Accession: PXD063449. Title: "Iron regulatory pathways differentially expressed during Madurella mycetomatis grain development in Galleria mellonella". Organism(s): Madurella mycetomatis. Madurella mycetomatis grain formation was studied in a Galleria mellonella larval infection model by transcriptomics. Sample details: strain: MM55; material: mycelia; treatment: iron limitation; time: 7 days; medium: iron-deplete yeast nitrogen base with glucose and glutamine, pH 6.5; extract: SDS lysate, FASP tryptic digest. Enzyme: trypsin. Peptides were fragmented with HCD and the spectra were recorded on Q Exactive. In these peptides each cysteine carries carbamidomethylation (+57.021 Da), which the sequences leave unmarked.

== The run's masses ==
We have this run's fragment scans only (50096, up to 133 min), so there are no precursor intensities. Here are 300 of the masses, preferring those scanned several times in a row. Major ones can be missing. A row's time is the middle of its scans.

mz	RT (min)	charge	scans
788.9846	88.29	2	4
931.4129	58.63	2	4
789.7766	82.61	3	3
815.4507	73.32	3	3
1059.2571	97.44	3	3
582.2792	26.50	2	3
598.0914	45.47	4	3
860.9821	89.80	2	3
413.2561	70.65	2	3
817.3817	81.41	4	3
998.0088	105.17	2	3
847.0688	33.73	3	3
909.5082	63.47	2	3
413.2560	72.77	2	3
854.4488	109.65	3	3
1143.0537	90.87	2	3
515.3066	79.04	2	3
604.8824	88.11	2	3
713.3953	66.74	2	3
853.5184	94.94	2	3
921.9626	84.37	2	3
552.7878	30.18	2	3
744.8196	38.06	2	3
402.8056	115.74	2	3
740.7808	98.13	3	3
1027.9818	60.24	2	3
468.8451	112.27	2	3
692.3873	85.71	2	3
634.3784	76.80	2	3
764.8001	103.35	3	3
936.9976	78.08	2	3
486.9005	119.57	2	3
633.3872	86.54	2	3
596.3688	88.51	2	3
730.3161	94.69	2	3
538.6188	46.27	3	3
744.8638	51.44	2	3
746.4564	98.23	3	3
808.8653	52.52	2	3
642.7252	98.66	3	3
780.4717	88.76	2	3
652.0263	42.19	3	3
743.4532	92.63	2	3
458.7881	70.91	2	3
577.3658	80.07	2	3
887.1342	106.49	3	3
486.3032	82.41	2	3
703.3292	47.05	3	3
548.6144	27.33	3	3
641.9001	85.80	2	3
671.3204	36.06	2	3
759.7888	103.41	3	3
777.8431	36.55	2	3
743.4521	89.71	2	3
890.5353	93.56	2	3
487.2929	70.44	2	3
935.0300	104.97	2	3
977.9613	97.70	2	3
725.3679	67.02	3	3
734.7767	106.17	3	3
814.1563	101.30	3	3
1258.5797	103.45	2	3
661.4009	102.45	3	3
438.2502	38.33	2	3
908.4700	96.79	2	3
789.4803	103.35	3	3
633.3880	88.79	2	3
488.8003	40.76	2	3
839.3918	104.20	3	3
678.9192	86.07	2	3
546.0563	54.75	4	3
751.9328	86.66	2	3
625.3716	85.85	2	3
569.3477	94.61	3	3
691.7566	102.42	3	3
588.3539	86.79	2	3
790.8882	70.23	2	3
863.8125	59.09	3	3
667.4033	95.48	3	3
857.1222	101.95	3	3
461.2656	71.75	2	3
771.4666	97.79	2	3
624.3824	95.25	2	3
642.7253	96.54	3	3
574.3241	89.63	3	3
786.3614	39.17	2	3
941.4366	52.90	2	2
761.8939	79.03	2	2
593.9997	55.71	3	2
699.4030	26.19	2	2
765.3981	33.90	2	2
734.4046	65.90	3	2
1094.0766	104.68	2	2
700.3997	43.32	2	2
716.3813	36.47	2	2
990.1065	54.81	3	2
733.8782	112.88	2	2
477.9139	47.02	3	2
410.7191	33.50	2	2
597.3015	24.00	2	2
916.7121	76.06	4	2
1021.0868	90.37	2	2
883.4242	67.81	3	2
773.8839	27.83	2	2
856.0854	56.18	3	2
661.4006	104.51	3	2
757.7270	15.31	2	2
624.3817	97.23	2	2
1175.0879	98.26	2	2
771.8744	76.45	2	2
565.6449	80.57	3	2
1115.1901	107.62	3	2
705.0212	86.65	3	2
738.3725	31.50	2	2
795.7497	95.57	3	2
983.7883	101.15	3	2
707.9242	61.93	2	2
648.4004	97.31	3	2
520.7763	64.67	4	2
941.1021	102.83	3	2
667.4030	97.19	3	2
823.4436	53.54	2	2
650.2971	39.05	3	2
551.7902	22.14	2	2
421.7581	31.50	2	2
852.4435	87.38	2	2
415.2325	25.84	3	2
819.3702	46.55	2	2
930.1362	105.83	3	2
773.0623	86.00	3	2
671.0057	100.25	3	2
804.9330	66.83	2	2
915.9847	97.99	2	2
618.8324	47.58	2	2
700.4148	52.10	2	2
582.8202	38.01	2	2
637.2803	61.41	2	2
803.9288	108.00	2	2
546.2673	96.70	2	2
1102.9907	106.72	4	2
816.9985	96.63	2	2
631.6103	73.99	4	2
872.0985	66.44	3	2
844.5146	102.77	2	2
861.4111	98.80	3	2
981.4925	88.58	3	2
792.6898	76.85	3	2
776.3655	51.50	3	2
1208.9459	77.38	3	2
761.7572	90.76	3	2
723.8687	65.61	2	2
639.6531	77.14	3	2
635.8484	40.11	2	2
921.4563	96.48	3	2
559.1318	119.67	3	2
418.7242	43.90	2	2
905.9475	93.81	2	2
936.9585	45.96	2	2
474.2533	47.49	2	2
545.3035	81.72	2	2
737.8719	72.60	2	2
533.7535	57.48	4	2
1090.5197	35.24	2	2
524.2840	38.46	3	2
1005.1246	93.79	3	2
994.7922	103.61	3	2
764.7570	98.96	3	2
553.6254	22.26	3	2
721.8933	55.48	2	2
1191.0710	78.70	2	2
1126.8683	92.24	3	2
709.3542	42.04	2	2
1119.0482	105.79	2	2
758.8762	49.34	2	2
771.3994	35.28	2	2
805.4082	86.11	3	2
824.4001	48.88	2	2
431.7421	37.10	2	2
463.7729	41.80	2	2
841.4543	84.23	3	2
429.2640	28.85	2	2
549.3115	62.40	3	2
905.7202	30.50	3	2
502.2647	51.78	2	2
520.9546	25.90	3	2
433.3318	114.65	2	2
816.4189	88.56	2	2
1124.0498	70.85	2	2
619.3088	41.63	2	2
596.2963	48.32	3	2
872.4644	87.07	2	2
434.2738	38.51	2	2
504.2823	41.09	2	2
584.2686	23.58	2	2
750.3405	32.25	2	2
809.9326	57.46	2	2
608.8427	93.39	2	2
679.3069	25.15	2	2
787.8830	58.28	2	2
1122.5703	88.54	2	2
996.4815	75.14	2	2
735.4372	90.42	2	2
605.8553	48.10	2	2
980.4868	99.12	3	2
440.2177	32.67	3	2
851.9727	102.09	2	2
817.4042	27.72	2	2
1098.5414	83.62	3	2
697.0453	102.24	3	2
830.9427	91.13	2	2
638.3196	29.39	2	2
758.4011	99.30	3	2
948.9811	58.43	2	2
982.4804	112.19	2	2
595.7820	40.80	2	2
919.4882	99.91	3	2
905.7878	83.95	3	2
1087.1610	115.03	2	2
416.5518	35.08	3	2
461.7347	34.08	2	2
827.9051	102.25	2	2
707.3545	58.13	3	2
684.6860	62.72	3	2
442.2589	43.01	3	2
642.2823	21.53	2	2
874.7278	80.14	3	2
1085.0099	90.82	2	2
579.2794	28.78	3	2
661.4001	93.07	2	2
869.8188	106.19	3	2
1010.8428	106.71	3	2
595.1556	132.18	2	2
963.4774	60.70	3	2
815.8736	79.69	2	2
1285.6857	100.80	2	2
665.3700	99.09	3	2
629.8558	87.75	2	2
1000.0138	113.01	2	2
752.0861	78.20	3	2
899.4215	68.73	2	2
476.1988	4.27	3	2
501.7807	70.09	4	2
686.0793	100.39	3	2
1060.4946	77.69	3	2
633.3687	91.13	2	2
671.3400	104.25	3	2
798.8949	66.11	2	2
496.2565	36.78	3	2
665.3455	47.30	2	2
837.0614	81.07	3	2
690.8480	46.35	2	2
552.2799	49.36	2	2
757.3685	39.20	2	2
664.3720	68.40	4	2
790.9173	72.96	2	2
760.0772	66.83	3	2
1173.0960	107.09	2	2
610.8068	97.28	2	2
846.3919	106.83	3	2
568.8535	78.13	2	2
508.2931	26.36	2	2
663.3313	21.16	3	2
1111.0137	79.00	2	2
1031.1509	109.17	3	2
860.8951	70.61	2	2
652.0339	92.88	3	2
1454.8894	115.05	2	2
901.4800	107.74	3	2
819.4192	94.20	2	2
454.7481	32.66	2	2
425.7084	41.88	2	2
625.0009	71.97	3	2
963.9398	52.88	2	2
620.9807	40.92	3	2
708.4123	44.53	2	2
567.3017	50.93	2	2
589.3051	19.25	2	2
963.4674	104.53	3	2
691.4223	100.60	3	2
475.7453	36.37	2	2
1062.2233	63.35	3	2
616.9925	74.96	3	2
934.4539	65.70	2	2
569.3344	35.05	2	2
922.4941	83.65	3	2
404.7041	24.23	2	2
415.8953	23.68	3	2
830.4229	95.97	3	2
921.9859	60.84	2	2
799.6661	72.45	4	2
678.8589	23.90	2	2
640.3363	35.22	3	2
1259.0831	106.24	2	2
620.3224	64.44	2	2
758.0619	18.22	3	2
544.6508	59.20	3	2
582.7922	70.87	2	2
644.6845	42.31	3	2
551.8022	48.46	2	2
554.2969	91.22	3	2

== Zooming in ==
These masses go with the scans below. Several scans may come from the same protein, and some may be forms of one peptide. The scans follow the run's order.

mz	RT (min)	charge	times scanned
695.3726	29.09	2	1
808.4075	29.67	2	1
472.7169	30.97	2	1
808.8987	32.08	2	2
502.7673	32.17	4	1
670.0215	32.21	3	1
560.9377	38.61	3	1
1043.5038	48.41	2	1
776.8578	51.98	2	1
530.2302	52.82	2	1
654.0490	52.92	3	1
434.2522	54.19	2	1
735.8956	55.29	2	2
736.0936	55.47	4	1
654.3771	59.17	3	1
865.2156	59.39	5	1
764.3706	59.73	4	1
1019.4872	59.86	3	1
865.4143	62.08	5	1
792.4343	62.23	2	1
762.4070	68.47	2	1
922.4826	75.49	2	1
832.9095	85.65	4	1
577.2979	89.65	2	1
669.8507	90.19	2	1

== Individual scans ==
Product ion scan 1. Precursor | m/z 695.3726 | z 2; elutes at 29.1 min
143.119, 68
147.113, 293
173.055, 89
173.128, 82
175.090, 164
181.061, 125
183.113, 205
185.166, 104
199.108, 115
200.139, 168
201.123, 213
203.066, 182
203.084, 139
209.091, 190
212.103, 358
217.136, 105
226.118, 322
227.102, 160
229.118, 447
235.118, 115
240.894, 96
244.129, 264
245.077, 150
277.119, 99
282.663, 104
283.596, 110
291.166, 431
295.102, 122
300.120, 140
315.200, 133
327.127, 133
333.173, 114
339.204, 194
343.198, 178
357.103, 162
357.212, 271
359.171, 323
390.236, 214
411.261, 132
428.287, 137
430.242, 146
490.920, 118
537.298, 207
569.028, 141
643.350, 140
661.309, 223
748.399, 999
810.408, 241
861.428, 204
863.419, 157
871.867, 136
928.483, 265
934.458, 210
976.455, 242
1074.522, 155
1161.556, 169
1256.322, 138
What each peak is: 147.113 y1 +K; 291.166 y3 +GS; 390.236 y4 +V; 537.298 y5 +F; 748.399 y7 +PN; 863.419 y8 +D; 934.458 y9 +A; 244.129 b2 +KD; 357.212 b3 +L; 226.118 b2-H2O; 227.102 b2-NH3; 339.204 b3-H2O; 327.127 int(DPN); 359.171 int(PNF)
Interpretation: KDLVADPNFVGSK
Confidence in the match: 0.99
Source protein: Phosphoglucomutase (MMYC01_201045, A0A175WD44)

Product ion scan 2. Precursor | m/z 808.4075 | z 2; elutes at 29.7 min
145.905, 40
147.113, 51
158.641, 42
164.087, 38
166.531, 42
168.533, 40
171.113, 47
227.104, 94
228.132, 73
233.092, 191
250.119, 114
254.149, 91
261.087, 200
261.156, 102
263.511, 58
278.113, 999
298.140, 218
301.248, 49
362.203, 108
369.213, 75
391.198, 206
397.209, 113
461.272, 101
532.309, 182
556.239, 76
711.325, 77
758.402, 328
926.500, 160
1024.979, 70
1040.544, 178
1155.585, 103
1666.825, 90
What each peak is: 147.113 y1 +K; 261.156 y2 +N; 362.203 y3 +T; 461.272 y4 +V; 532.309 y5 +A; 758.402 y7 +PE; 926.500 y9 +PA; 1040.544 y11 +GG; 278.113 b2 +YN; 391.198 b3 +L; 261.087 b2-NH3; 250.119 a2; 171.113 int(AV); 227.104 int(PE); 228.132 int(NL); 298.140 int(APE); 397.209 int(PEAV)
Interpretation: YNLANGGPAPEAVTNK
Confidence in the match: 0.99
Source protein: Phosphoglucomutase (MMYC01_201045, A0A175WD44)

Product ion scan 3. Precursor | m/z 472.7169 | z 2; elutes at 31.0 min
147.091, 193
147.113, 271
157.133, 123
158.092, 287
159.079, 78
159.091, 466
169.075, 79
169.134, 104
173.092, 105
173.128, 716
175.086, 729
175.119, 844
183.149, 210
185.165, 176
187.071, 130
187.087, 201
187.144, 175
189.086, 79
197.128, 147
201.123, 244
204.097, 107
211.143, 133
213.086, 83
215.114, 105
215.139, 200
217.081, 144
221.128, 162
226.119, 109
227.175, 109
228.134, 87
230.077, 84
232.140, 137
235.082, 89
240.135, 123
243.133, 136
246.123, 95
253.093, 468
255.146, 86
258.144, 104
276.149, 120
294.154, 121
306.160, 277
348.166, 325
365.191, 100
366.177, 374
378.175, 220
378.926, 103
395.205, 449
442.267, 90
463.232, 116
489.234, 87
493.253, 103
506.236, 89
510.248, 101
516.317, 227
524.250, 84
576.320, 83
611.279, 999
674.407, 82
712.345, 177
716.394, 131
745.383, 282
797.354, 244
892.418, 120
What each peak is: 175.119 y1 +R; 232.140 y2 +G; 395.205 y3 +Y; 524.250 y4 +E; 611.279 y5 +S; 797.354 y6 +W; 158.092 y1-NH3; 215.114 y2-NH3; 378.175 y3-NH3; 506.236 y4-H2O; 306.160 a2; 159.091 imm W
Interpretation: FWSEYGR
Confidence in the match: 0.99
Source protein: Phosphoglucomutase (MMYC01_201045, A0A175WD44)

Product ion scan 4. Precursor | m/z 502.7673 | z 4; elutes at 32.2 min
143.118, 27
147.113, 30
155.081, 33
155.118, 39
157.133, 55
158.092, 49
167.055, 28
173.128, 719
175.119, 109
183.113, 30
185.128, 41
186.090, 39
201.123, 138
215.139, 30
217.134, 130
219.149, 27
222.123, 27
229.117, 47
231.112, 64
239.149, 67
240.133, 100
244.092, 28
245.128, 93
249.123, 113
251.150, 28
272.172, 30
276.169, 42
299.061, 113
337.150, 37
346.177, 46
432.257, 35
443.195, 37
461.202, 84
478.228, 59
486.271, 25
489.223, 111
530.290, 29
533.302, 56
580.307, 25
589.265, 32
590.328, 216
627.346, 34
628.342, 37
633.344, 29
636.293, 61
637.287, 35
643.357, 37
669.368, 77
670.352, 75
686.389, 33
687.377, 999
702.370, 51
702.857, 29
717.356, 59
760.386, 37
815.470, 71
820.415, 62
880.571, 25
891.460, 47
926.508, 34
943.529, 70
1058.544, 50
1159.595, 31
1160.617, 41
What each peak is: 175.119 y1 +R; 432.257 y4 +SGL; 533.302 y5 +T; 590.328 y6 +G; 687.377 y7 +P; 815.470 y8 +K; 943.529 y9 +Q; 1058.544 y10 +D; 1159.595 y11 +T; 580.307 y11++; 201.123 b2 +TV; 158.092 y1-NH3; 669.368 y7-H2O; 670.352 y7-NH3; 926.508 y9-NH3; 183.113 b2-H2O; 173.128 a2; 155.081 int(PG); 217.134 int(PF-CO); 229.117 int(VE); 231.112 int(FT-H2O); 244.092 int(DQ); 245.128 int(PF); 249.123 int(FT); 276.169 int(FK); 346.177 int(PFT); 461.202 int(PFTD); 589.265 int(PFTDQ); 717.356 int(PFTDQK)
Interpretation: TVEFKPFTDQKPGTSGLR
Confidence in the match: 0.99
Source protein: Phosphoglucomutase (MMYC01_201045, A0A175WD44)

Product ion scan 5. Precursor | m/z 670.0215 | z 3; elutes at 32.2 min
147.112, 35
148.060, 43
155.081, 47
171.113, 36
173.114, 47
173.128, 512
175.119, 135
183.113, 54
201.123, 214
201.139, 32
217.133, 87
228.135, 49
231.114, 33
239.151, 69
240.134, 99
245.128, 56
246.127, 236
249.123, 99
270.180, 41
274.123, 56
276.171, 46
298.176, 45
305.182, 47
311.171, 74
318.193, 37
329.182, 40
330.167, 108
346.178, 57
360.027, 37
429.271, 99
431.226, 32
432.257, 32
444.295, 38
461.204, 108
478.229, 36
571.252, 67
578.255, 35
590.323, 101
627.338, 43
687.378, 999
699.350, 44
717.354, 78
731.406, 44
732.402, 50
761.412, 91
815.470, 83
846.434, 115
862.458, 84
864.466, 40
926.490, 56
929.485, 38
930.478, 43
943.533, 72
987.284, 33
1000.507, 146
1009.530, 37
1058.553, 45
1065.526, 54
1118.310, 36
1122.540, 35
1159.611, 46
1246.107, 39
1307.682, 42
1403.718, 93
The same neutral mass as scan 4, in a different charge state and at about the same time. Shared peaks include scan 4's y1, y4, y6, y7, y8, y9, y10 and y11.
What each peak is: 175.119 y1 +R; 173.114 y3++ +GL; 432.257 y4 +S; 590.323 y6 +GT; 687.378 y7 +P; 815.470 y8 +K; 943.533 y9 +Q; 1058.553 y10 +D; 1159.611 y11 +T; 1403.718 y13 +PF; 201.123 b2 +TV; 330.167 b3 +E; 1065.526 b9; 926.490 y9-NH3; 183.113 b2-H2O; 173.128 a2; 155.081 int(PG); 171.113 int(GL); 217.133 int(PF-CO); 231.114 int(FT-H2O); 245.128 int(PF); 249.123 int(FT); 276.171 int(FK); 346.178 int(PFT); 461.204 int(PFTD); 717.354 int(PFTDQK)
Interpretation: TVEFKPFTDQKPGTSGLR
Confidence in the match: 0.99
Source protein: Phosphoglucomutase (MMYC01_201045, A0A175WD44)

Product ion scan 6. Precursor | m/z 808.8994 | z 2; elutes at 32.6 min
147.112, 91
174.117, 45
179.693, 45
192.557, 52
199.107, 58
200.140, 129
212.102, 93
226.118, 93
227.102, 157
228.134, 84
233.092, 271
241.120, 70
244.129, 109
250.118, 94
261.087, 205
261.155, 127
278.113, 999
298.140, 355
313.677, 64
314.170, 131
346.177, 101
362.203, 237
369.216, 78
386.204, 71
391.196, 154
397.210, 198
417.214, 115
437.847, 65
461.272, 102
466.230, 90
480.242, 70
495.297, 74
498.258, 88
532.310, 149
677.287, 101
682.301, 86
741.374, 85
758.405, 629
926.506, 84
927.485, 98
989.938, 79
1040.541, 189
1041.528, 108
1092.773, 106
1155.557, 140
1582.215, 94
Compared with scan 2, this peptide measures about 0.98 Da heavier. Recurring here: scan 2's y1, y2, y3, y4, y5, y7, y9 and y11.
What each peak is: 147.112 y1 +K; 261.155 y2 +N; 362.203 y3 +T; 461.272 y4 +V; 532.310 y5 +A; 758.405 y7 +PE; 926.506 y9 +PA; 1040.541 y11 +GG; 1155.557 y12 +N(deam); 278.113 b2 +YN; 391.196 b3 +L; 244.129 y2-NH3; 741.374 y7-NH3; 261.087 b2-NH3; 250.118 a2; 199.107 int(PE-CO); 200.140 int(NL-CO); 212.102 int(GGP); 226.118 int(GPA); 227.102 int(PE); 228.134 int(NL); 298.140 int(APE); 386.204 int(AVTN); 397.210 int(PEAV); 466.230 int(PAPEA); 498.258 int(PEAVT)
Interpretation: YNLAN(deam)GGPAPEAVTNK
Confidence in the match: 0.90
Source protein: Phosphoglucomutase (MMYC01_201045, A0A175WD44)

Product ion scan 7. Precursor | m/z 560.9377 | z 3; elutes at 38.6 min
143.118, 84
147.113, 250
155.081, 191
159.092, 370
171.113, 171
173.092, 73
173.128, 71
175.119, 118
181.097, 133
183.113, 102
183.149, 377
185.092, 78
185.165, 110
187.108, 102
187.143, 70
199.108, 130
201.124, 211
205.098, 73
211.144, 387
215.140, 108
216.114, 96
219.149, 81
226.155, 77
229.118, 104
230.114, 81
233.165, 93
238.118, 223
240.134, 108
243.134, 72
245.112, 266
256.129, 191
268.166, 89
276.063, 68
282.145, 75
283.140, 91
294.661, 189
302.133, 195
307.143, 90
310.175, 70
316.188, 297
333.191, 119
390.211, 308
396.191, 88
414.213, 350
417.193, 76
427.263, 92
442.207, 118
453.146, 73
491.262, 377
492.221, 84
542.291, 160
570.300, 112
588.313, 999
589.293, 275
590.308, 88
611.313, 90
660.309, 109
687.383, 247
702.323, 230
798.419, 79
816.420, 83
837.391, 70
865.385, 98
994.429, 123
What each peak is: 147.113 y1 +K; 333.191 y2 +W; 390.211 y3 +G; 491.262 y4 +T; 588.313 y5 +P; 294.661 y5++; 687.383 y6 +V; 816.420 y7 +E; 427.263 b4; 542.291 b5 +D; 702.323 b6 +C; 865.385 b7 +Y; 994.429 b8 +E; 570.300 y5-H2O; 798.419 y7-H2O; 240.134 b2-NH3; 837.391 a7; 238.118 int(PTG-H2O); 256.129 int(PTG); 442.207 int(PTGW); 453.146 int(CYE); 159.092 imm W
Interpretation: KQGLDCYEVPTGWK
Confidence in the match: 0.99
Source protein: Phosphoglucomutase (MMYC01_201045, A0A175WD44)

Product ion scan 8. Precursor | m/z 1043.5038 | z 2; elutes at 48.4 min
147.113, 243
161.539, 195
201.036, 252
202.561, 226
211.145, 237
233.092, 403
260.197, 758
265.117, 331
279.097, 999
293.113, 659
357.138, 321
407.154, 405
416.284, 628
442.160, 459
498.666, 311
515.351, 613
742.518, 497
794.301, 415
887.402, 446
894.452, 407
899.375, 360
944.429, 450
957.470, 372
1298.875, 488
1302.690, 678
What each peak is: 147.113 y1 +K; 260.197 y2 +L; 416.284 y4 +GV; 515.351 y5 +V; 742.518 y7 +KV; 1302.690 y13; 279.097 b2 +YD; 442.160 b3 +Y; 265.117 int(YE-CO); 293.113 int(YE); 407.154 int(YEN)
Interpretation: YDYENVDSDGADKVVGVLK
Confidence in the match: 0.90
Source protein: Phosphoglucomutase (MMYC01_201045, A0A175WD44)

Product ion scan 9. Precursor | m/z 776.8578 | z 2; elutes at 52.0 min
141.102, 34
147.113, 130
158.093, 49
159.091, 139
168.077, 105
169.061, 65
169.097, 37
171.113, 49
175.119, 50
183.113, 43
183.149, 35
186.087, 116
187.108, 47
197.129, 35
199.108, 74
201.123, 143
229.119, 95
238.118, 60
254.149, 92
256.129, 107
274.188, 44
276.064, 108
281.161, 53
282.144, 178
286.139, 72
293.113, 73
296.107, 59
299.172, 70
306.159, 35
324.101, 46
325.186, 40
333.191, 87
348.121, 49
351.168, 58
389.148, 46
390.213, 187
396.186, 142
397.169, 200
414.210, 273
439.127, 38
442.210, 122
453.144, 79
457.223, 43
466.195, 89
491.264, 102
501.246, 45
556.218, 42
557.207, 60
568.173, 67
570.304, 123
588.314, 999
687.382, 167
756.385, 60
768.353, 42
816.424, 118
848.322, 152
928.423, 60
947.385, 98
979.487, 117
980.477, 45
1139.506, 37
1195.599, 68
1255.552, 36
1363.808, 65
Against scan 7, the neutral mass is about 128.09 Da lighter. Recurring here: scan 7's y1, y2, y3, y4, y5, y6 and y7. Shifted by that mass: scan 7's b4 to 299.172 (b3 here).
What each peak is: 147.113 y1 +K; 333.191 y2 +W; 390.213 y3 +G; 491.264 y4 +T; 588.314 y5 +P; 687.382 y6 +V; 816.424 y7 +E; 979.487 y8 +Y; 186.087 b2 +QG; 299.172 b3 +L; 570.304 y5-H2O; 168.077 b2-H2O; 169.061 b2-NH3; 281.161 b3-H2O; 282.144 b3-NH3; 396.186 b4-H2O; 397.169 b4-NH3; 556.218 b5-H2O; 557.207 b5-NH3; 848.322 b7-H2O; 947.385 b8-H2O; 158.093 a2; 171.113 int(GL); 197.129 int(VP); 199.108 int(PT); 201.123 int(LD-CO); 229.119 int(LD); 238.118 int(PTG-H2O); 256.129 int(PTG); 276.064 int(DC); 286.139 int(GLD); 293.113 int(YE); 296.107 int(CY-CO); 324.101 int(CY); 389.148 int(LDC); 439.127 int(DCY); 442.210 int(PTGW); 453.144 int(CYE); 568.173 int(DCYE); 159.091 imm W
Interpretation: QGLDCYEVPTGWK
Confidence in the match: 0.99
Source protein: Phosphoglucomutase (MMYC01_201045, A0A175WD44)

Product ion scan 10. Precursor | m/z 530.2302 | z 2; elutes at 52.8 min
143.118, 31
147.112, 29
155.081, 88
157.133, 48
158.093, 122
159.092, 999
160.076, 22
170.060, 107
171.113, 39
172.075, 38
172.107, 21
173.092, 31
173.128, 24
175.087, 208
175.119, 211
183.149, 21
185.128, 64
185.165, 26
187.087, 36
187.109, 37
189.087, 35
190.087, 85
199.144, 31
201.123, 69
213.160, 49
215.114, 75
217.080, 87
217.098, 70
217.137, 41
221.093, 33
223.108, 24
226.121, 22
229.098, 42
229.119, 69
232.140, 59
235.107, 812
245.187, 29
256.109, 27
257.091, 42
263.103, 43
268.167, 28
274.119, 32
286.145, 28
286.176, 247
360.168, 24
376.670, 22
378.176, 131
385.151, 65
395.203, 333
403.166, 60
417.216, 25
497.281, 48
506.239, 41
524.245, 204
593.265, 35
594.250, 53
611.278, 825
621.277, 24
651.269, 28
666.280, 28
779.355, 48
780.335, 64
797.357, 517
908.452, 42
Compared with scan 3, this peptide measures about 115.03 Da heavier. Recurring here: scan 3's y1, y2, y3, y4, y5 and y6.
What each peak is: 175.119 y1 +R; 232.140 y2 +G; 395.203 y3 +Y; 524.245 y4 +E; 611.278 y5 +S; 797.357 y6 +W; 263.103 b2 +DF; 158.093 y1-NH3; 215.114 y2-NH3; 378.176 y3-NH3; 506.239 y4-H2O; 593.265 y5-H2O; 594.250 y5-NH3; 780.335 y6-NH3; 235.107 a2; 189.087 int(SE-CO); 217.080 int(SE); 221.093 int(YG); 256.109 int(WS-H2O); 274.119 int(WS); 159.092 imm W
Interpretation: DFWSEYGR
Confidence in the match: 0.99
Source protein: Phosphoglucomutase (MMYC01_201045, A0A175WD44)

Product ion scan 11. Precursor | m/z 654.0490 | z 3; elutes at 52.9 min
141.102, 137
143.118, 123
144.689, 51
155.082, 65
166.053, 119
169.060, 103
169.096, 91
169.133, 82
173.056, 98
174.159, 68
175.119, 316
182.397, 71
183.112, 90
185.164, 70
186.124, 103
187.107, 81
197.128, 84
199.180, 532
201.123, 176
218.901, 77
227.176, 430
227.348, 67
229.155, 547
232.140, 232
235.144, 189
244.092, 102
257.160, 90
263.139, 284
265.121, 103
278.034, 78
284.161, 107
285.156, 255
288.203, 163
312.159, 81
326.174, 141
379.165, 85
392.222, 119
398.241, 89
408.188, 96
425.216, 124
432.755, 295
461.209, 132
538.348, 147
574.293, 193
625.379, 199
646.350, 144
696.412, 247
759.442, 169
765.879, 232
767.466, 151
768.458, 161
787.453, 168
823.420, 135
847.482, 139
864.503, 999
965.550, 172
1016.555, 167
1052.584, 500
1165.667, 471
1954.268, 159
What each peak is: 175.119 y1 +R; 288.203 y2 +I; 538.348 y4 +HI; 696.412 y6 +AS; 864.503 y8 +PA; 432.755 y8++; 965.550 y9 +T; 1052.584 y10 +S; 1165.667 y11 +L; 227.176 b2 +LL; 847.482 y8-NH3; 199.180 a2; 141.102 int(PA-CO); 169.096 int(PA); 183.112 int(LS-H2O); 201.123 int(LS); 285.156 int(VGQ); 398.241 int(LVGQ)
Interpretation: LLVGQNGILSTPAASHIIR
Confidence in the match: 0.99
Source protein: Phosphoglucomutase (MMYC01_201045, A0A175WD44)

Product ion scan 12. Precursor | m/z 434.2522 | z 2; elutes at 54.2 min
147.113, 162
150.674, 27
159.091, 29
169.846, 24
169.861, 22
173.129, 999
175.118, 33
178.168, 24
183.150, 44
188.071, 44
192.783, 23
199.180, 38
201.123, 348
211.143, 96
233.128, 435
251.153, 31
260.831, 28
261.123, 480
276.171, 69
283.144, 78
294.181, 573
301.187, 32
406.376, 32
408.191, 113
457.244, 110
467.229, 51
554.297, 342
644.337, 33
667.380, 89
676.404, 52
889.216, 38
What each peak is: 147.113 y1 +K; 294.181 y2 +F; 457.244 y3 +Y; 554.297 y4 +P; 667.380 y5 +I; 201.123 b2 +SL; 276.171 y2-H2O; 173.129 a2; 183.150 int(IP-CO); 211.143 int(IP); 233.128 int(PY-CO); 261.123 int(PY); 408.191 int(PYF)
Interpretation: SLIPYFK
Confidence in the match: 0.98
Source protein: Phosphoglucomutase (MMYC01_201045, A0A175WD44)

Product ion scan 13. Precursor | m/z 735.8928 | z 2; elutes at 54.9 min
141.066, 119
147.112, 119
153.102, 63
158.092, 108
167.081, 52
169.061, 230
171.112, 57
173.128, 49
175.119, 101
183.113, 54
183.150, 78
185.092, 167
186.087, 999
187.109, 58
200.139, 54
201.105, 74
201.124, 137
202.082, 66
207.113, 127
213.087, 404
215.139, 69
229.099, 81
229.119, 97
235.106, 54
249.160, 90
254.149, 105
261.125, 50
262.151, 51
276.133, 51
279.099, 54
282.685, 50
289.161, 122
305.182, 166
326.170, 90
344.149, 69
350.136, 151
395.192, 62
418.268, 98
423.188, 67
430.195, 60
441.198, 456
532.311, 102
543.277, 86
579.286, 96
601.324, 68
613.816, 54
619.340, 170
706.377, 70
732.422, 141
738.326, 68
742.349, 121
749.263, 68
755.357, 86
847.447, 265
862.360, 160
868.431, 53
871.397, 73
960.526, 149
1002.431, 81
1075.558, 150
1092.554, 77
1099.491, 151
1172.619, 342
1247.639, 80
What each peak is: 147.112 y1 +K; 305.182 y3 +GT; 418.268 y4 +I; 532.311 y5 +N; 619.340 y6 +S; 732.422 y7 +I; 847.447 y8 +D; 960.526 y9 +I; 1075.558 y10 +D; 1172.619 y11 +P; 186.087 b2 +AN; 601.324 y6-H2O; 169.061 b2-NH3; 158.092 a2; 326.170 int(IPD); 430.195 int(DISN); 441.198 int(PDID)
Interpretation: ANIPDIDISNIGTK
Confidence in the match: 0.99
Source protein: Phosphoglucomutase (MMYC01_201045, A0A175WD44)

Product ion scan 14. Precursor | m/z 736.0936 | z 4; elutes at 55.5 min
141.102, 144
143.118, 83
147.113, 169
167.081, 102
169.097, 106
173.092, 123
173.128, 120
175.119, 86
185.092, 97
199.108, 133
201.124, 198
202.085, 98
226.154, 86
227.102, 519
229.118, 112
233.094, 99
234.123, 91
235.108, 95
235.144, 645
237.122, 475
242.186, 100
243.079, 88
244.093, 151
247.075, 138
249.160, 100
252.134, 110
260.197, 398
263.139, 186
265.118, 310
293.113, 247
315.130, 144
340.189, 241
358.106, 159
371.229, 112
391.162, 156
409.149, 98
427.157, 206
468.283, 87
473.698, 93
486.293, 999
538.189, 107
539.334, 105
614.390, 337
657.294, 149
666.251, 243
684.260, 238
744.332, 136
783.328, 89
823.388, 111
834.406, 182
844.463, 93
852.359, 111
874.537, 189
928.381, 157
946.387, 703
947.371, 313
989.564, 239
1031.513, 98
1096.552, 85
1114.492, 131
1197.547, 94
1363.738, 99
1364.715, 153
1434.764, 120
What each peak is: 147.113 y1 +K; 260.197 y2 +I; 486.293 y4 +PE; 614.390 y5 +K; 874.537 y7 +FL; 989.564 y8 +D; 263.139 b2 +YV; 657.294 b5 +EQH; 744.332 b6 +S; 946.387 b8 +SD; 473.698 b8++; 1114.492 b10 +PA; 242.186 y2-H2O; 371.229 y3-H2O; 468.283 y4-H2O; 928.381 b8-H2O; 235.144 a2; 315.130 int(DAQ); 340.189 int(PEI); 391.162 int(QDF); 427.157 int(HSSD)
Interpretation: YVEQHSSDPATYEMDAQDFLKPEIK
Confidence in the match: 0.90
Source protein: Phosphoglucomutase (MMYC01_201045, A0A175WD44)

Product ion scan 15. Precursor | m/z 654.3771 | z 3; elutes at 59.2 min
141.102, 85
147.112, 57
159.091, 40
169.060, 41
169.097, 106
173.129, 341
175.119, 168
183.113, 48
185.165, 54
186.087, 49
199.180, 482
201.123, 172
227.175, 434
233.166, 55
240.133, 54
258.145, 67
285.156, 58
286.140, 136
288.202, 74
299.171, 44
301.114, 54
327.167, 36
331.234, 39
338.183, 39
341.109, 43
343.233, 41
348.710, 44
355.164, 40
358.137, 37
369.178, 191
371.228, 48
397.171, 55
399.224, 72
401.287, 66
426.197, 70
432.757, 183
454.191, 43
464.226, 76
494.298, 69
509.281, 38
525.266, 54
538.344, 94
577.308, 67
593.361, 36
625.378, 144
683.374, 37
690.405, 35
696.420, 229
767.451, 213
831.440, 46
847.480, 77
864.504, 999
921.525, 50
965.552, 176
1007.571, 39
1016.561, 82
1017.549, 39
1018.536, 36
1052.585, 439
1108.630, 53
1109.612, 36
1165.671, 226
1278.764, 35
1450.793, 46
Compared with scan 11, the neutral mass is about 0.98 Da heavier. The peaks in common include that scan's y2, y4, y6, y8, y8++, y9, y10 and y11.
What each peak is: 175.119 y1 +R; 288.202 y2 +I; 401.287 y3 +I; 538.344 y4 +H; 625.378 y5 +S; 696.420 y6 +A; 348.710 y6++; 767.451 y7 +A; 864.504 y8 +P; 432.757 y8++; 965.552 y9 +T; 1052.585 y10 +S; 1165.671 y11 +L; 1278.764 y12 +I; 1450.793 y14 +N(deam)G; 227.175 b2 +LL; 683.374 b7; 847.480 y8-NH3; 494.298 b5-NH3; 199.180 a2; 141.102 int(PA-CO); 169.097 int(PA); 173.129 int(LS-CO); 183.113 int(LS-H2O); 186.087 int(GQ); 201.123 int(LS); 240.133 int(PAA); 285.156 int(VGQ); 286.140 int(N(deam)GI); 301.114 int(GQN(deam)); 327.167 int(PAAS); 338.183 int(SHI); 358.137 int(GQN(deam)G); 371.228 int(GILS); 399.224 int(N(deam)GIL); 464.226 int(PAASH); 577.308 int(PAASHI)
Interpretation: LLVGQN(deam)GILSTPAASHIIR
Confidence in the match: 0.90
Source protein: Phosphoglucomutase (MMYC01_201045, A0A175WD44)

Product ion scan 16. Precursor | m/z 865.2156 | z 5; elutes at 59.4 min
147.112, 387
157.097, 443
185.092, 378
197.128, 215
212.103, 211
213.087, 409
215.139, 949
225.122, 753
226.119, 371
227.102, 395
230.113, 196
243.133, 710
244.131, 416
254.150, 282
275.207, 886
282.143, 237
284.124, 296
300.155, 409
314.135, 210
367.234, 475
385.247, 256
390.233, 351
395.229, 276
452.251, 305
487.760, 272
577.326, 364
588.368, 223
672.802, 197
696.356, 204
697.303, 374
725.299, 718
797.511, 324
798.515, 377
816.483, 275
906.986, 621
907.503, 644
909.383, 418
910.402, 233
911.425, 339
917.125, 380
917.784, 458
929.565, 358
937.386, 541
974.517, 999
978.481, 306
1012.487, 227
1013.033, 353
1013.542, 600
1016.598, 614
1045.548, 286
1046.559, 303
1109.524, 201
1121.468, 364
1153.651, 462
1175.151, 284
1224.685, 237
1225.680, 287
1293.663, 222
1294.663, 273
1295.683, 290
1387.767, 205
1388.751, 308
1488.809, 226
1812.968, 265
What each peak is: 147.112 y1 +K; 275.207 y2 +K; 390.233 y3 +D; 588.368 y5 +VV; 816.483 y7 +VE; 929.565 y8 +L; 1016.598 y9 +S; 1153.651 y10 +H; 577.326 y10++; 1224.685 y11 +A; 1387.767 y12 +Y; 1488.809 y13 +T; 1812.968 y16 +PNL; 906.986 y16++; 1013.033 y18++ +PD; 917.125 y25+++; 978.481 y27+++ +PS; 243.133 b2 +EL; 300.155 b3 +G; 696.356 b7; 1012.487 b10 +STQ; 225.122 b2-H2O; 282.143 b3-H2O; 395.229 b4-H2O; 452.251 b5-H2O; 1109.524 b11-NH3; 215.139 a2; 157.097 int(PS-CO); 185.092 int(PS); 212.103 int(PN); 213.087 int(PD); 227.102 int(PE); 230.113 int(TQ); 284.124 int(GPE); 314.135 int(PES); 1013.542 y18++ 13C; 1225.680 y11 13C
Interpretation: ELGLGPESTQNCTPSPDFNGGHPDPNLTYAHSLVEVVDKK at M+2
Confidence in the match: 0.40
Competing matches: ELGLGPESTQNCTPSPDFN(deam)GGHPDPNLTYAHSLVEVVDKK at M+1 (confidence 0.40); ELGLGPESTQN(deam)CTPSPDFNGGHPDPNLTYAHSLVEVVDKK at M+1 (confidence 0.05)
Deamidation and a 13C precursor both add about 1 Da.
Source protein: Phosphoglucomutase (MMYC01_201045, A0A175WD44)

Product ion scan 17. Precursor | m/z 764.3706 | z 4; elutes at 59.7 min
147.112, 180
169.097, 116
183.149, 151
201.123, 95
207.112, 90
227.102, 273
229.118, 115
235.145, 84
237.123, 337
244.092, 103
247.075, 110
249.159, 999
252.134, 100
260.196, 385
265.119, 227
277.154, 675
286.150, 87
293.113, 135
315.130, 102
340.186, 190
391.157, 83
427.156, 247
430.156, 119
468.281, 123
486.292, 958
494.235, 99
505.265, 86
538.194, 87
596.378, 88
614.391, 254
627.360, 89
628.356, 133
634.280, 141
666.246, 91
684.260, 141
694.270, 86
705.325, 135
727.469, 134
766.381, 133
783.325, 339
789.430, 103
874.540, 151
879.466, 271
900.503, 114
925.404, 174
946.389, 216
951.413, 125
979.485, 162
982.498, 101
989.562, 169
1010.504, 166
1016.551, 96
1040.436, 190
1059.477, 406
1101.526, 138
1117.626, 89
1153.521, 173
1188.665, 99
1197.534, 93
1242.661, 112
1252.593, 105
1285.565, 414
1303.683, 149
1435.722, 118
Relative to scan 14, the neutral mass is about 113.11 Da heavier. The peaks in common include that scan's y1, y2, y4, y5, y7 and y8. Moved by the same mass: scan 14's b8 to 1059.477 (b9 here).
What each peak is: 147.112 y1 +K; 260.196 y2 +I; 486.292 y4 +PE; 614.391 y5 +K; 727.469 y6 +L; 874.540 y7 +F; 989.562 y8 +D; 1117.626 y9 +Q; 1188.665 y10 +A; 1303.683 y11 +D; 277.154 b2 +LY; 505.265 b4 +VE; 1059.477 b9; 468.281 y4-H2O; 596.378 y5-H2O; 249.159 a2; 169.097 int(PA); 201.123 int(VE-CO); 227.102 int(PE); 229.118 int(VE); 237.123 int(TY-CO); 244.092 int(QD); 247.075 int(MD); 265.119 int(TY); 293.113 int(YE); 315.130 int(DAQ); 340.186 int(PEI); 427.156 int(HSSD); 430.156 int(DAQD); 494.235 int(VEQH)
Interpretation: LYVEQHSSDPATYEMDAQDFLKPEIK
Confidence in the match: 0.90
Source protein: Phosphoglucomutase (MMYC01_201045, A0A175WD44)

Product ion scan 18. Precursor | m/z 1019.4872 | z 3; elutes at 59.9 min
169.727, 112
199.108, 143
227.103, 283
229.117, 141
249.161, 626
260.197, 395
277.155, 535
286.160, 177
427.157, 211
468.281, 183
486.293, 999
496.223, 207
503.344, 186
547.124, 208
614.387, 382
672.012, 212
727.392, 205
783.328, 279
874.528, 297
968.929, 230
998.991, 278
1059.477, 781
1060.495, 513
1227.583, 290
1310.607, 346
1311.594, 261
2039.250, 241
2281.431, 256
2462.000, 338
What each peak is: 260.197 y2 +IK; 486.293 y4 +PE; 614.387 y5 +K; 277.155 b2 +LY; 1059.477 b9; 468.281 y4-H2O; 1310.607 b12-H2O; 1311.594 b12-NH3; 249.161 a2; 199.108 int(PE-CO); 227.103 int(PE); 229.117 int(VE); 427.157 int(HSSD)
Interpretation: LYVEQHSSDPATYEMDAQDFLKPEIK at M+2
Confidence in the match: 0.85
Source protein: Phosphoglucomutase (MMYC01_201045, A0A175WD44)

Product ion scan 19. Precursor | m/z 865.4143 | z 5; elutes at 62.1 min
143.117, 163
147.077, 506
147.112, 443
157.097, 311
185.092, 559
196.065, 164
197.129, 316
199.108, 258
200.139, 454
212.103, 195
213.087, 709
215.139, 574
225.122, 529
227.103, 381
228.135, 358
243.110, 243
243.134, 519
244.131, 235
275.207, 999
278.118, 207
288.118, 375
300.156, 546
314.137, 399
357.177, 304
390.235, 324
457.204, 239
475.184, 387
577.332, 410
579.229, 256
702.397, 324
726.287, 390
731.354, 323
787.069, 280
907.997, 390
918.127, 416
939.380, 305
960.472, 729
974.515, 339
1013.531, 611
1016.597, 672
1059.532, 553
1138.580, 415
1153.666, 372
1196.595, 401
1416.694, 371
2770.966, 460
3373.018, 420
What each peak is: 147.112 y1 +K; 275.207 y2 +K; 390.235 y3 +D; 1016.597 y9; 1153.666 y10 +H; 577.332 y10++; 1138.580 y21++; 243.134 b2 +EL; 300.156 b3 +G; 225.122 b2-H2O; 215.139 a2; 228.135 int(GLG); 475.184 int(PDFN(deam))
Interpretation: ELGLGPESTQNCTPSPDFN(deam)GGHPDPNLTYAHSLVEVVDKK at M+2
Confidence in the match: 0.35
Competing matches: ELGLGPESTQNCTPSPDFNGGHPDPN(deam)LTYAHSLVEVVDKK at M+2 (confidence 0.15); ELGLGPESTQN(deam)CTPSPDFNGGHPDPNLTYAHSLVEVVDKK at M+2 (confidence 0.05)
Source protein: Phosphoglucomutase (MMYC01_201045, A0A175WD44), if the peptide is right

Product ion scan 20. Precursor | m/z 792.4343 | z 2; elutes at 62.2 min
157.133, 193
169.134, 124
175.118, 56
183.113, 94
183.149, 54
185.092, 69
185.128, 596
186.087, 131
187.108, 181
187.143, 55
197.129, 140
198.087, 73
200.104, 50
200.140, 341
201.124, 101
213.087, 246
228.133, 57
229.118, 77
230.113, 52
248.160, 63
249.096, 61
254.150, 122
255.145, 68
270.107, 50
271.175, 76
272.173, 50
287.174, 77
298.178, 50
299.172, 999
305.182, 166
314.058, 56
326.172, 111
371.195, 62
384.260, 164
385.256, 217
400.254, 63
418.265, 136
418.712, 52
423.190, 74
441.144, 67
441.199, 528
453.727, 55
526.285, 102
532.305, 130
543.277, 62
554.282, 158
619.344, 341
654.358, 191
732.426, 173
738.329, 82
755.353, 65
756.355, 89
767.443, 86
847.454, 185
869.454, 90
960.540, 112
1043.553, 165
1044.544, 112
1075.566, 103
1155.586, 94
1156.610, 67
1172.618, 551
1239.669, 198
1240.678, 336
Relative to scan 13, this peptide measures about 113.08 Da heavier. The peaks in common include that scan's y4, y5, y6, y7, y8, y9, y10 and y11. Shifted by that mass: that scan's b2 to 299.172 (b3 here).
What each peak is: 248.160 y2 +TK; 305.182 y3 +G; 418.265 y4 +I; 532.305 y5 +N; 619.344 y6 +S; 732.426 y7 +I; 847.454 y8 +D; 960.540 y9 +I; 1075.566 y10 +D; 1172.618 y11 +P; 185.128 b2 +IA; 299.172 b3 +N; 287.174 y3-H2O; 400.254 y4-H2O; 1155.586 y11-NH3; 157.133 a2; 271.175 a3; 183.113 int(IS-H2O); 185.092 int(PD-CO); 186.087 int(AN); 200.140 int(NI-CO); 201.124 int(IS); 213.087 int(PD); 228.133 int(NI); 229.118 int(DI); 326.172 int(IPD); 441.199 int(PDID); 554.282 int(PDIDI)
Interpretation: IANIPDIDISNIGTK
Confidence in the match: 0.99
Source protein: Phosphoglucomutase (MMYC01_201045, A0A175WD44)

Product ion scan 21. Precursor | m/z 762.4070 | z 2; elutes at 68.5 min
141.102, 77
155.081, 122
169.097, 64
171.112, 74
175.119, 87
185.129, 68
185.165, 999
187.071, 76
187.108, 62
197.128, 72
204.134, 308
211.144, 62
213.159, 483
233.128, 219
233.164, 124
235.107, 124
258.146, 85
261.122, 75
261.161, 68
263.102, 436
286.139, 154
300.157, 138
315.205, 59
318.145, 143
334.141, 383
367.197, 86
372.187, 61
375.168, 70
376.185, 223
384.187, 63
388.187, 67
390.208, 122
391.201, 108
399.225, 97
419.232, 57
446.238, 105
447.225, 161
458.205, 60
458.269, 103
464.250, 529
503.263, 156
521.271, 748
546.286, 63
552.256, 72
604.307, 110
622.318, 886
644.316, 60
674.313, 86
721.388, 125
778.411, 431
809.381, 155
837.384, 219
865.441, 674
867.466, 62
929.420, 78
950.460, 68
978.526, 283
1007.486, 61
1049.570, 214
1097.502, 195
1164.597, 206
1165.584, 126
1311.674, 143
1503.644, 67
What each peak is: 204.134 y2 +GK; 367.197 y3 +Y; 464.250 y4 +P; 521.271 y5 +G; 622.318 y6 +T; 721.388 y7 +V; 778.411 y8 +G; 865.441 y9 +S; 978.526 y10 +L; 1049.570 y11 +A; 1164.597 y12 +D; 213.159 b2 +VL; 546.286 b5 +FDA; 187.108 y2-NH3; 446.238 y4-H2O; 447.225 y4-NH3; 604.307 y6-H2O; 185.165 a2; 155.081 int(GP); 185.129 int(AL); 187.071 int(DA); 233.128 int(PY-CO); 233.164 int(LF-CO); 235.107 int(FD-CO); 258.146 int(LSG); 261.122 int(PY); 261.161 int(LF); 263.102 int(FD); 300.157 int(DAL); 318.145 int(GPY); 334.141 int(FDA); 375.168 int(GPYG); 376.185 int(LFD)
Interpretation: VLFDALSGVTGPYGK
Confidence in the match: 0.99
Source protein: Phosphoglucomutase (MMYC01_201045, A0A175WD44)

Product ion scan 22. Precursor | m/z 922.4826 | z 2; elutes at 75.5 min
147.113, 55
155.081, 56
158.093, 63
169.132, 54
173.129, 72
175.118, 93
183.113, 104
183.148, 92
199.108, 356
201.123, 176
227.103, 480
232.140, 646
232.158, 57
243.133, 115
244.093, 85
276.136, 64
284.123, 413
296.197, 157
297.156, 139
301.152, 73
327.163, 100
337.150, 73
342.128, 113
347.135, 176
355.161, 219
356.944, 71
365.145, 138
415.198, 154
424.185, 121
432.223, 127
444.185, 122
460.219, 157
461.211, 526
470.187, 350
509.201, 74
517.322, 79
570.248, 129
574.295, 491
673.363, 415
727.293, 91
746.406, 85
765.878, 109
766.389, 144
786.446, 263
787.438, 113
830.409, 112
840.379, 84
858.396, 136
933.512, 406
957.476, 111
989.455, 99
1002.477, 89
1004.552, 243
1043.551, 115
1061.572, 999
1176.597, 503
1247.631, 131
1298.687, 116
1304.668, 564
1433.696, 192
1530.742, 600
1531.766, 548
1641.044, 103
What each peak is: 175.118 y1 +R; 232.140 y2 +G; 461.211 y5 +GGD; 574.295 y6 +I; 673.363 y7 +V; 786.446 y8 +L; 933.512 y9 +F; 1004.552 y10 +A; 1061.572 y11 +G; 1176.597 y12 +D; 1247.631 y13 +A; 1304.668 y14 +G; 1433.696 y15 +E; 1530.742 y16 +P; 765.878 y16++; 201.123 b2 +LS; 158.093 y1-NH3; 444.185 y5-NH3; 1043.551 y11-H2O; 183.113 b2-H2O; 296.197 b3-H2O; 173.129 a2; 199.108 int(PE-CO); 227.103 int(PE); 244.093 int(GAD); 276.136 int(GAF); 284.123 int(PEG); 355.161 int(PEGA); 470.187 int(PEGAD)
Interpretation: LSIPEGADGAFLVIGGDGR
Confidence in the match: 0.99
Source protein: Phosphoglucomutase (MMYC01_201045, A0A175WD44)

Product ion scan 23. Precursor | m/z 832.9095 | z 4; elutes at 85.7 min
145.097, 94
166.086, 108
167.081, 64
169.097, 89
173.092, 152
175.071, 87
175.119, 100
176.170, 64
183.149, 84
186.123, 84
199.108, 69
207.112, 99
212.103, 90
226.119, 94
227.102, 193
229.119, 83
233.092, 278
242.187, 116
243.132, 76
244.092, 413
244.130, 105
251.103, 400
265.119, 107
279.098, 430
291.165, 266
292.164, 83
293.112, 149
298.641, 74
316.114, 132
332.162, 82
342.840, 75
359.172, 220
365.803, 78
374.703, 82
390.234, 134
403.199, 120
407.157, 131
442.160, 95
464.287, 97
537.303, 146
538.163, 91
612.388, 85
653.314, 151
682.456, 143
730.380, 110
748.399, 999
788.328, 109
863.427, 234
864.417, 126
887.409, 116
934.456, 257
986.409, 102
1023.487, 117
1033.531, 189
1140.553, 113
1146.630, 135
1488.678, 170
Relative to scan 1, this peptide measures about 1938.88 Da heavier. Recurring here: that scan's y3, y4, y5, y7, y8 and y9.
What each peak is: 291.165 y3 +GSK; 390.234 y4 +V; 537.303 y5 +F; 748.399 y7 +PN; 374.703 y7++; 863.427 y8 +D; 934.456 y9 +A; 1033.531 y10 +V; 279.098 b2 +YD; 442.160 b3 +Y; 251.103 a2; 212.103 int(PN); 229.119 int(DL); 242.187 int(LK); 244.092 int(EN); 244.130 int(DK); 265.119 int(YE-CO); 293.112 int(YE); 359.172 int(PNF); 407.157 int(YEN)
Interpretation: YDYENVDSDGADKVVGVLKDLVADPNFVGSK
Confidence in the match: 0.90
Source protein: Phosphoglucomutase (MMYC01_201045, A0A175WD44)

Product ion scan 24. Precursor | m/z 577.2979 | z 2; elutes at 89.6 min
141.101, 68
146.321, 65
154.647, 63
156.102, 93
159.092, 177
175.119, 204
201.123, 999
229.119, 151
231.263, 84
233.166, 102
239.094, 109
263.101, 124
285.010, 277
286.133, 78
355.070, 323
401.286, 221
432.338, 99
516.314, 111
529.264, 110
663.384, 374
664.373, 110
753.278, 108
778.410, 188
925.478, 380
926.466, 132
What each peak is: 175.119 y1 +R; 401.286 y3 +LI; 516.314 y4 +D; 663.384 y5 +F; 778.410 y6 +D; 925.478 y7 +F; 229.119 b2 +DI; 201.123 a2; 263.101 int(FD)
Interpretation: DIFDFDLIR
Confidence in the match: 0.99
Source protein: Phosphoglucomutase (MMYC01_201045, A0A175WD44)

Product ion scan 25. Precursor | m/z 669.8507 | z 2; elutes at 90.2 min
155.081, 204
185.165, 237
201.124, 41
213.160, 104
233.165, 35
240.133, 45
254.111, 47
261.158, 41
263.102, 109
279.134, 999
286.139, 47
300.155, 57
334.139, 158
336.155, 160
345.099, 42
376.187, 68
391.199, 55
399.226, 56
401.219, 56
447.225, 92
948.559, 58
Against scan 21, the neutral mass is about 185.11 Da lighter. Shared peaks include that scan's b2. Moved by the same mass: scan 21's y4 to 279.134 (y2 here), y5 to 336.155 (y3 here).
What each peak is: 279.134 y2 +PY; 336.155 y3 +G; 213.160 b2 +VL; 185.165 a2; 155.081 int(GP); 201.124 int(LS); 233.165 int(LF-CO); 261.158 int(LF); 263.102 int(FD); 300.155 int(DAL); 334.139 int(FDA); 376.187 int(LFD); 447.225 int(LFDA)
Interpretation: VLFDALSGVTGPY
Confidence in the match: 0.75
Source protein: Phosphoglucomutase (MMYC01_201045, A0A175WD44), if the peptide is right

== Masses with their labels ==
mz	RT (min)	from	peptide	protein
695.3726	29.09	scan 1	KDLVADPNFVGSK	Phosphoglucomutase (A0A175WD44)
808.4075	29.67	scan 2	YNLANGGPAPEAVTNK	Phosphoglucomutase (A0A175WD44)
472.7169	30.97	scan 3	FWSEYGR	Phosphoglucomutase (A0A175WD44)
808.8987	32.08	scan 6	YNLAN(deam)GGPAPEAVTNK	Phosphoglucomutase (A0A175WD44)
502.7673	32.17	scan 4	TVEFKPFTDQKPGTSGLR	Phosphoglucomutase (A0A175WD44)
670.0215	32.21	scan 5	TVEFKPFTDQKPGTSGLR	Phosphoglucomutase (A0A175WD44)
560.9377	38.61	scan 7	KQGLDCYEVPTGWK	Phosphoglucomutase (A0A175WD44)
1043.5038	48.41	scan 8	YDYENVDSDGADKVVGVLK	Phosphoglucomutase (A0A175WD44)
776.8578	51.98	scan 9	QGLDCYEVPTGWK	Phosphoglucomutase (A0A175WD44)
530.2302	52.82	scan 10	DFWSEYGR	Phosphoglucomutase (A0A175WD44)
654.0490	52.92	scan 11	LLVGQNGILSTPAASHIIR	Phosphoglucomutase (A0A175WD44)
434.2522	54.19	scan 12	SLIPYFK	Phosphoglucomutase (A0A175WD44)
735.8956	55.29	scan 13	ANIPDIDISNIGTK	Phosphoglucomutase (A0A175WD44)
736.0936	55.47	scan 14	YVEQHSSDPATYEMDAQDFLKPEIK	Phosphoglucomutase (A0A175WD44)
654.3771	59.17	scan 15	LLVGQN(deam)GILSTPAASHIIR	Phosphoglucomutase (A0A175WD44)
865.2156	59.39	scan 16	ELGLGPESTQNCTPSPDFNGGHPDPNLTYAHSLVEVVDKK at M+2 (uncertain)	Phosphoglucomutase (A0A175WD44)
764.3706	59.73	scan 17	LYVEQHSSDPATYEMDAQDFLKPEIK	Phosphoglucomutase (A0A175WD44)
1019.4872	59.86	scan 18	LYVEQHSSDPATYEMDAQDFLKPEIK at M+2	Phosphoglucomutase (A0A175WD44)
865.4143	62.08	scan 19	ELGLGPESTQNCTPSPDFN(deam)GGHPDPNLTYAHSLVEVVDKK at M+2 (only a guess)	Phosphoglucomutase (A0A175WD44), if the peptide is right
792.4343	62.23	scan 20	IANIPDIDISNIGTK	Phosphoglucomutase (A0A175WD44)
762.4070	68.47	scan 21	VLFDALSGVTGPYGK	Phosphoglucomutase (A0A175WD44)
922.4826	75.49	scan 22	LSIPEGADGAFLVIGGDGR	Phosphoglucomutase (A0A175WD44)
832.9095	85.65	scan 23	YDYENVDSDGADKVVGVLKDLVADPNFVGSK	Phosphoglucomutase (A0A175WD44)
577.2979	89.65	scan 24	DIFDFDLIR	Phosphoglucomutase (A0A175WD44)
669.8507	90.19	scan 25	VLFDALSGVTGPY (uncertain)	Phosphoglucomutase (A0A175WD44), if the peptide is right

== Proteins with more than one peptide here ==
- Scans 1, 2, 3, 4, 5, 6, 7, 8, 9, 10, 11, 12, 13, 14, 15, 16, 17, 18, 20, 21, 22, 23 and 24: 19 peptides of Phosphoglucomutase (MMYC01_201045, A0A175WD44). These scans cover residues 5-22, 43-61, 83-101, 128-143, 156-170, 192-200, 211-225, 231-270, 308-314, 337-350, 412-419, 425-455 and 508-533 of its 554 residues. Scans 19 and 25 may belong here too.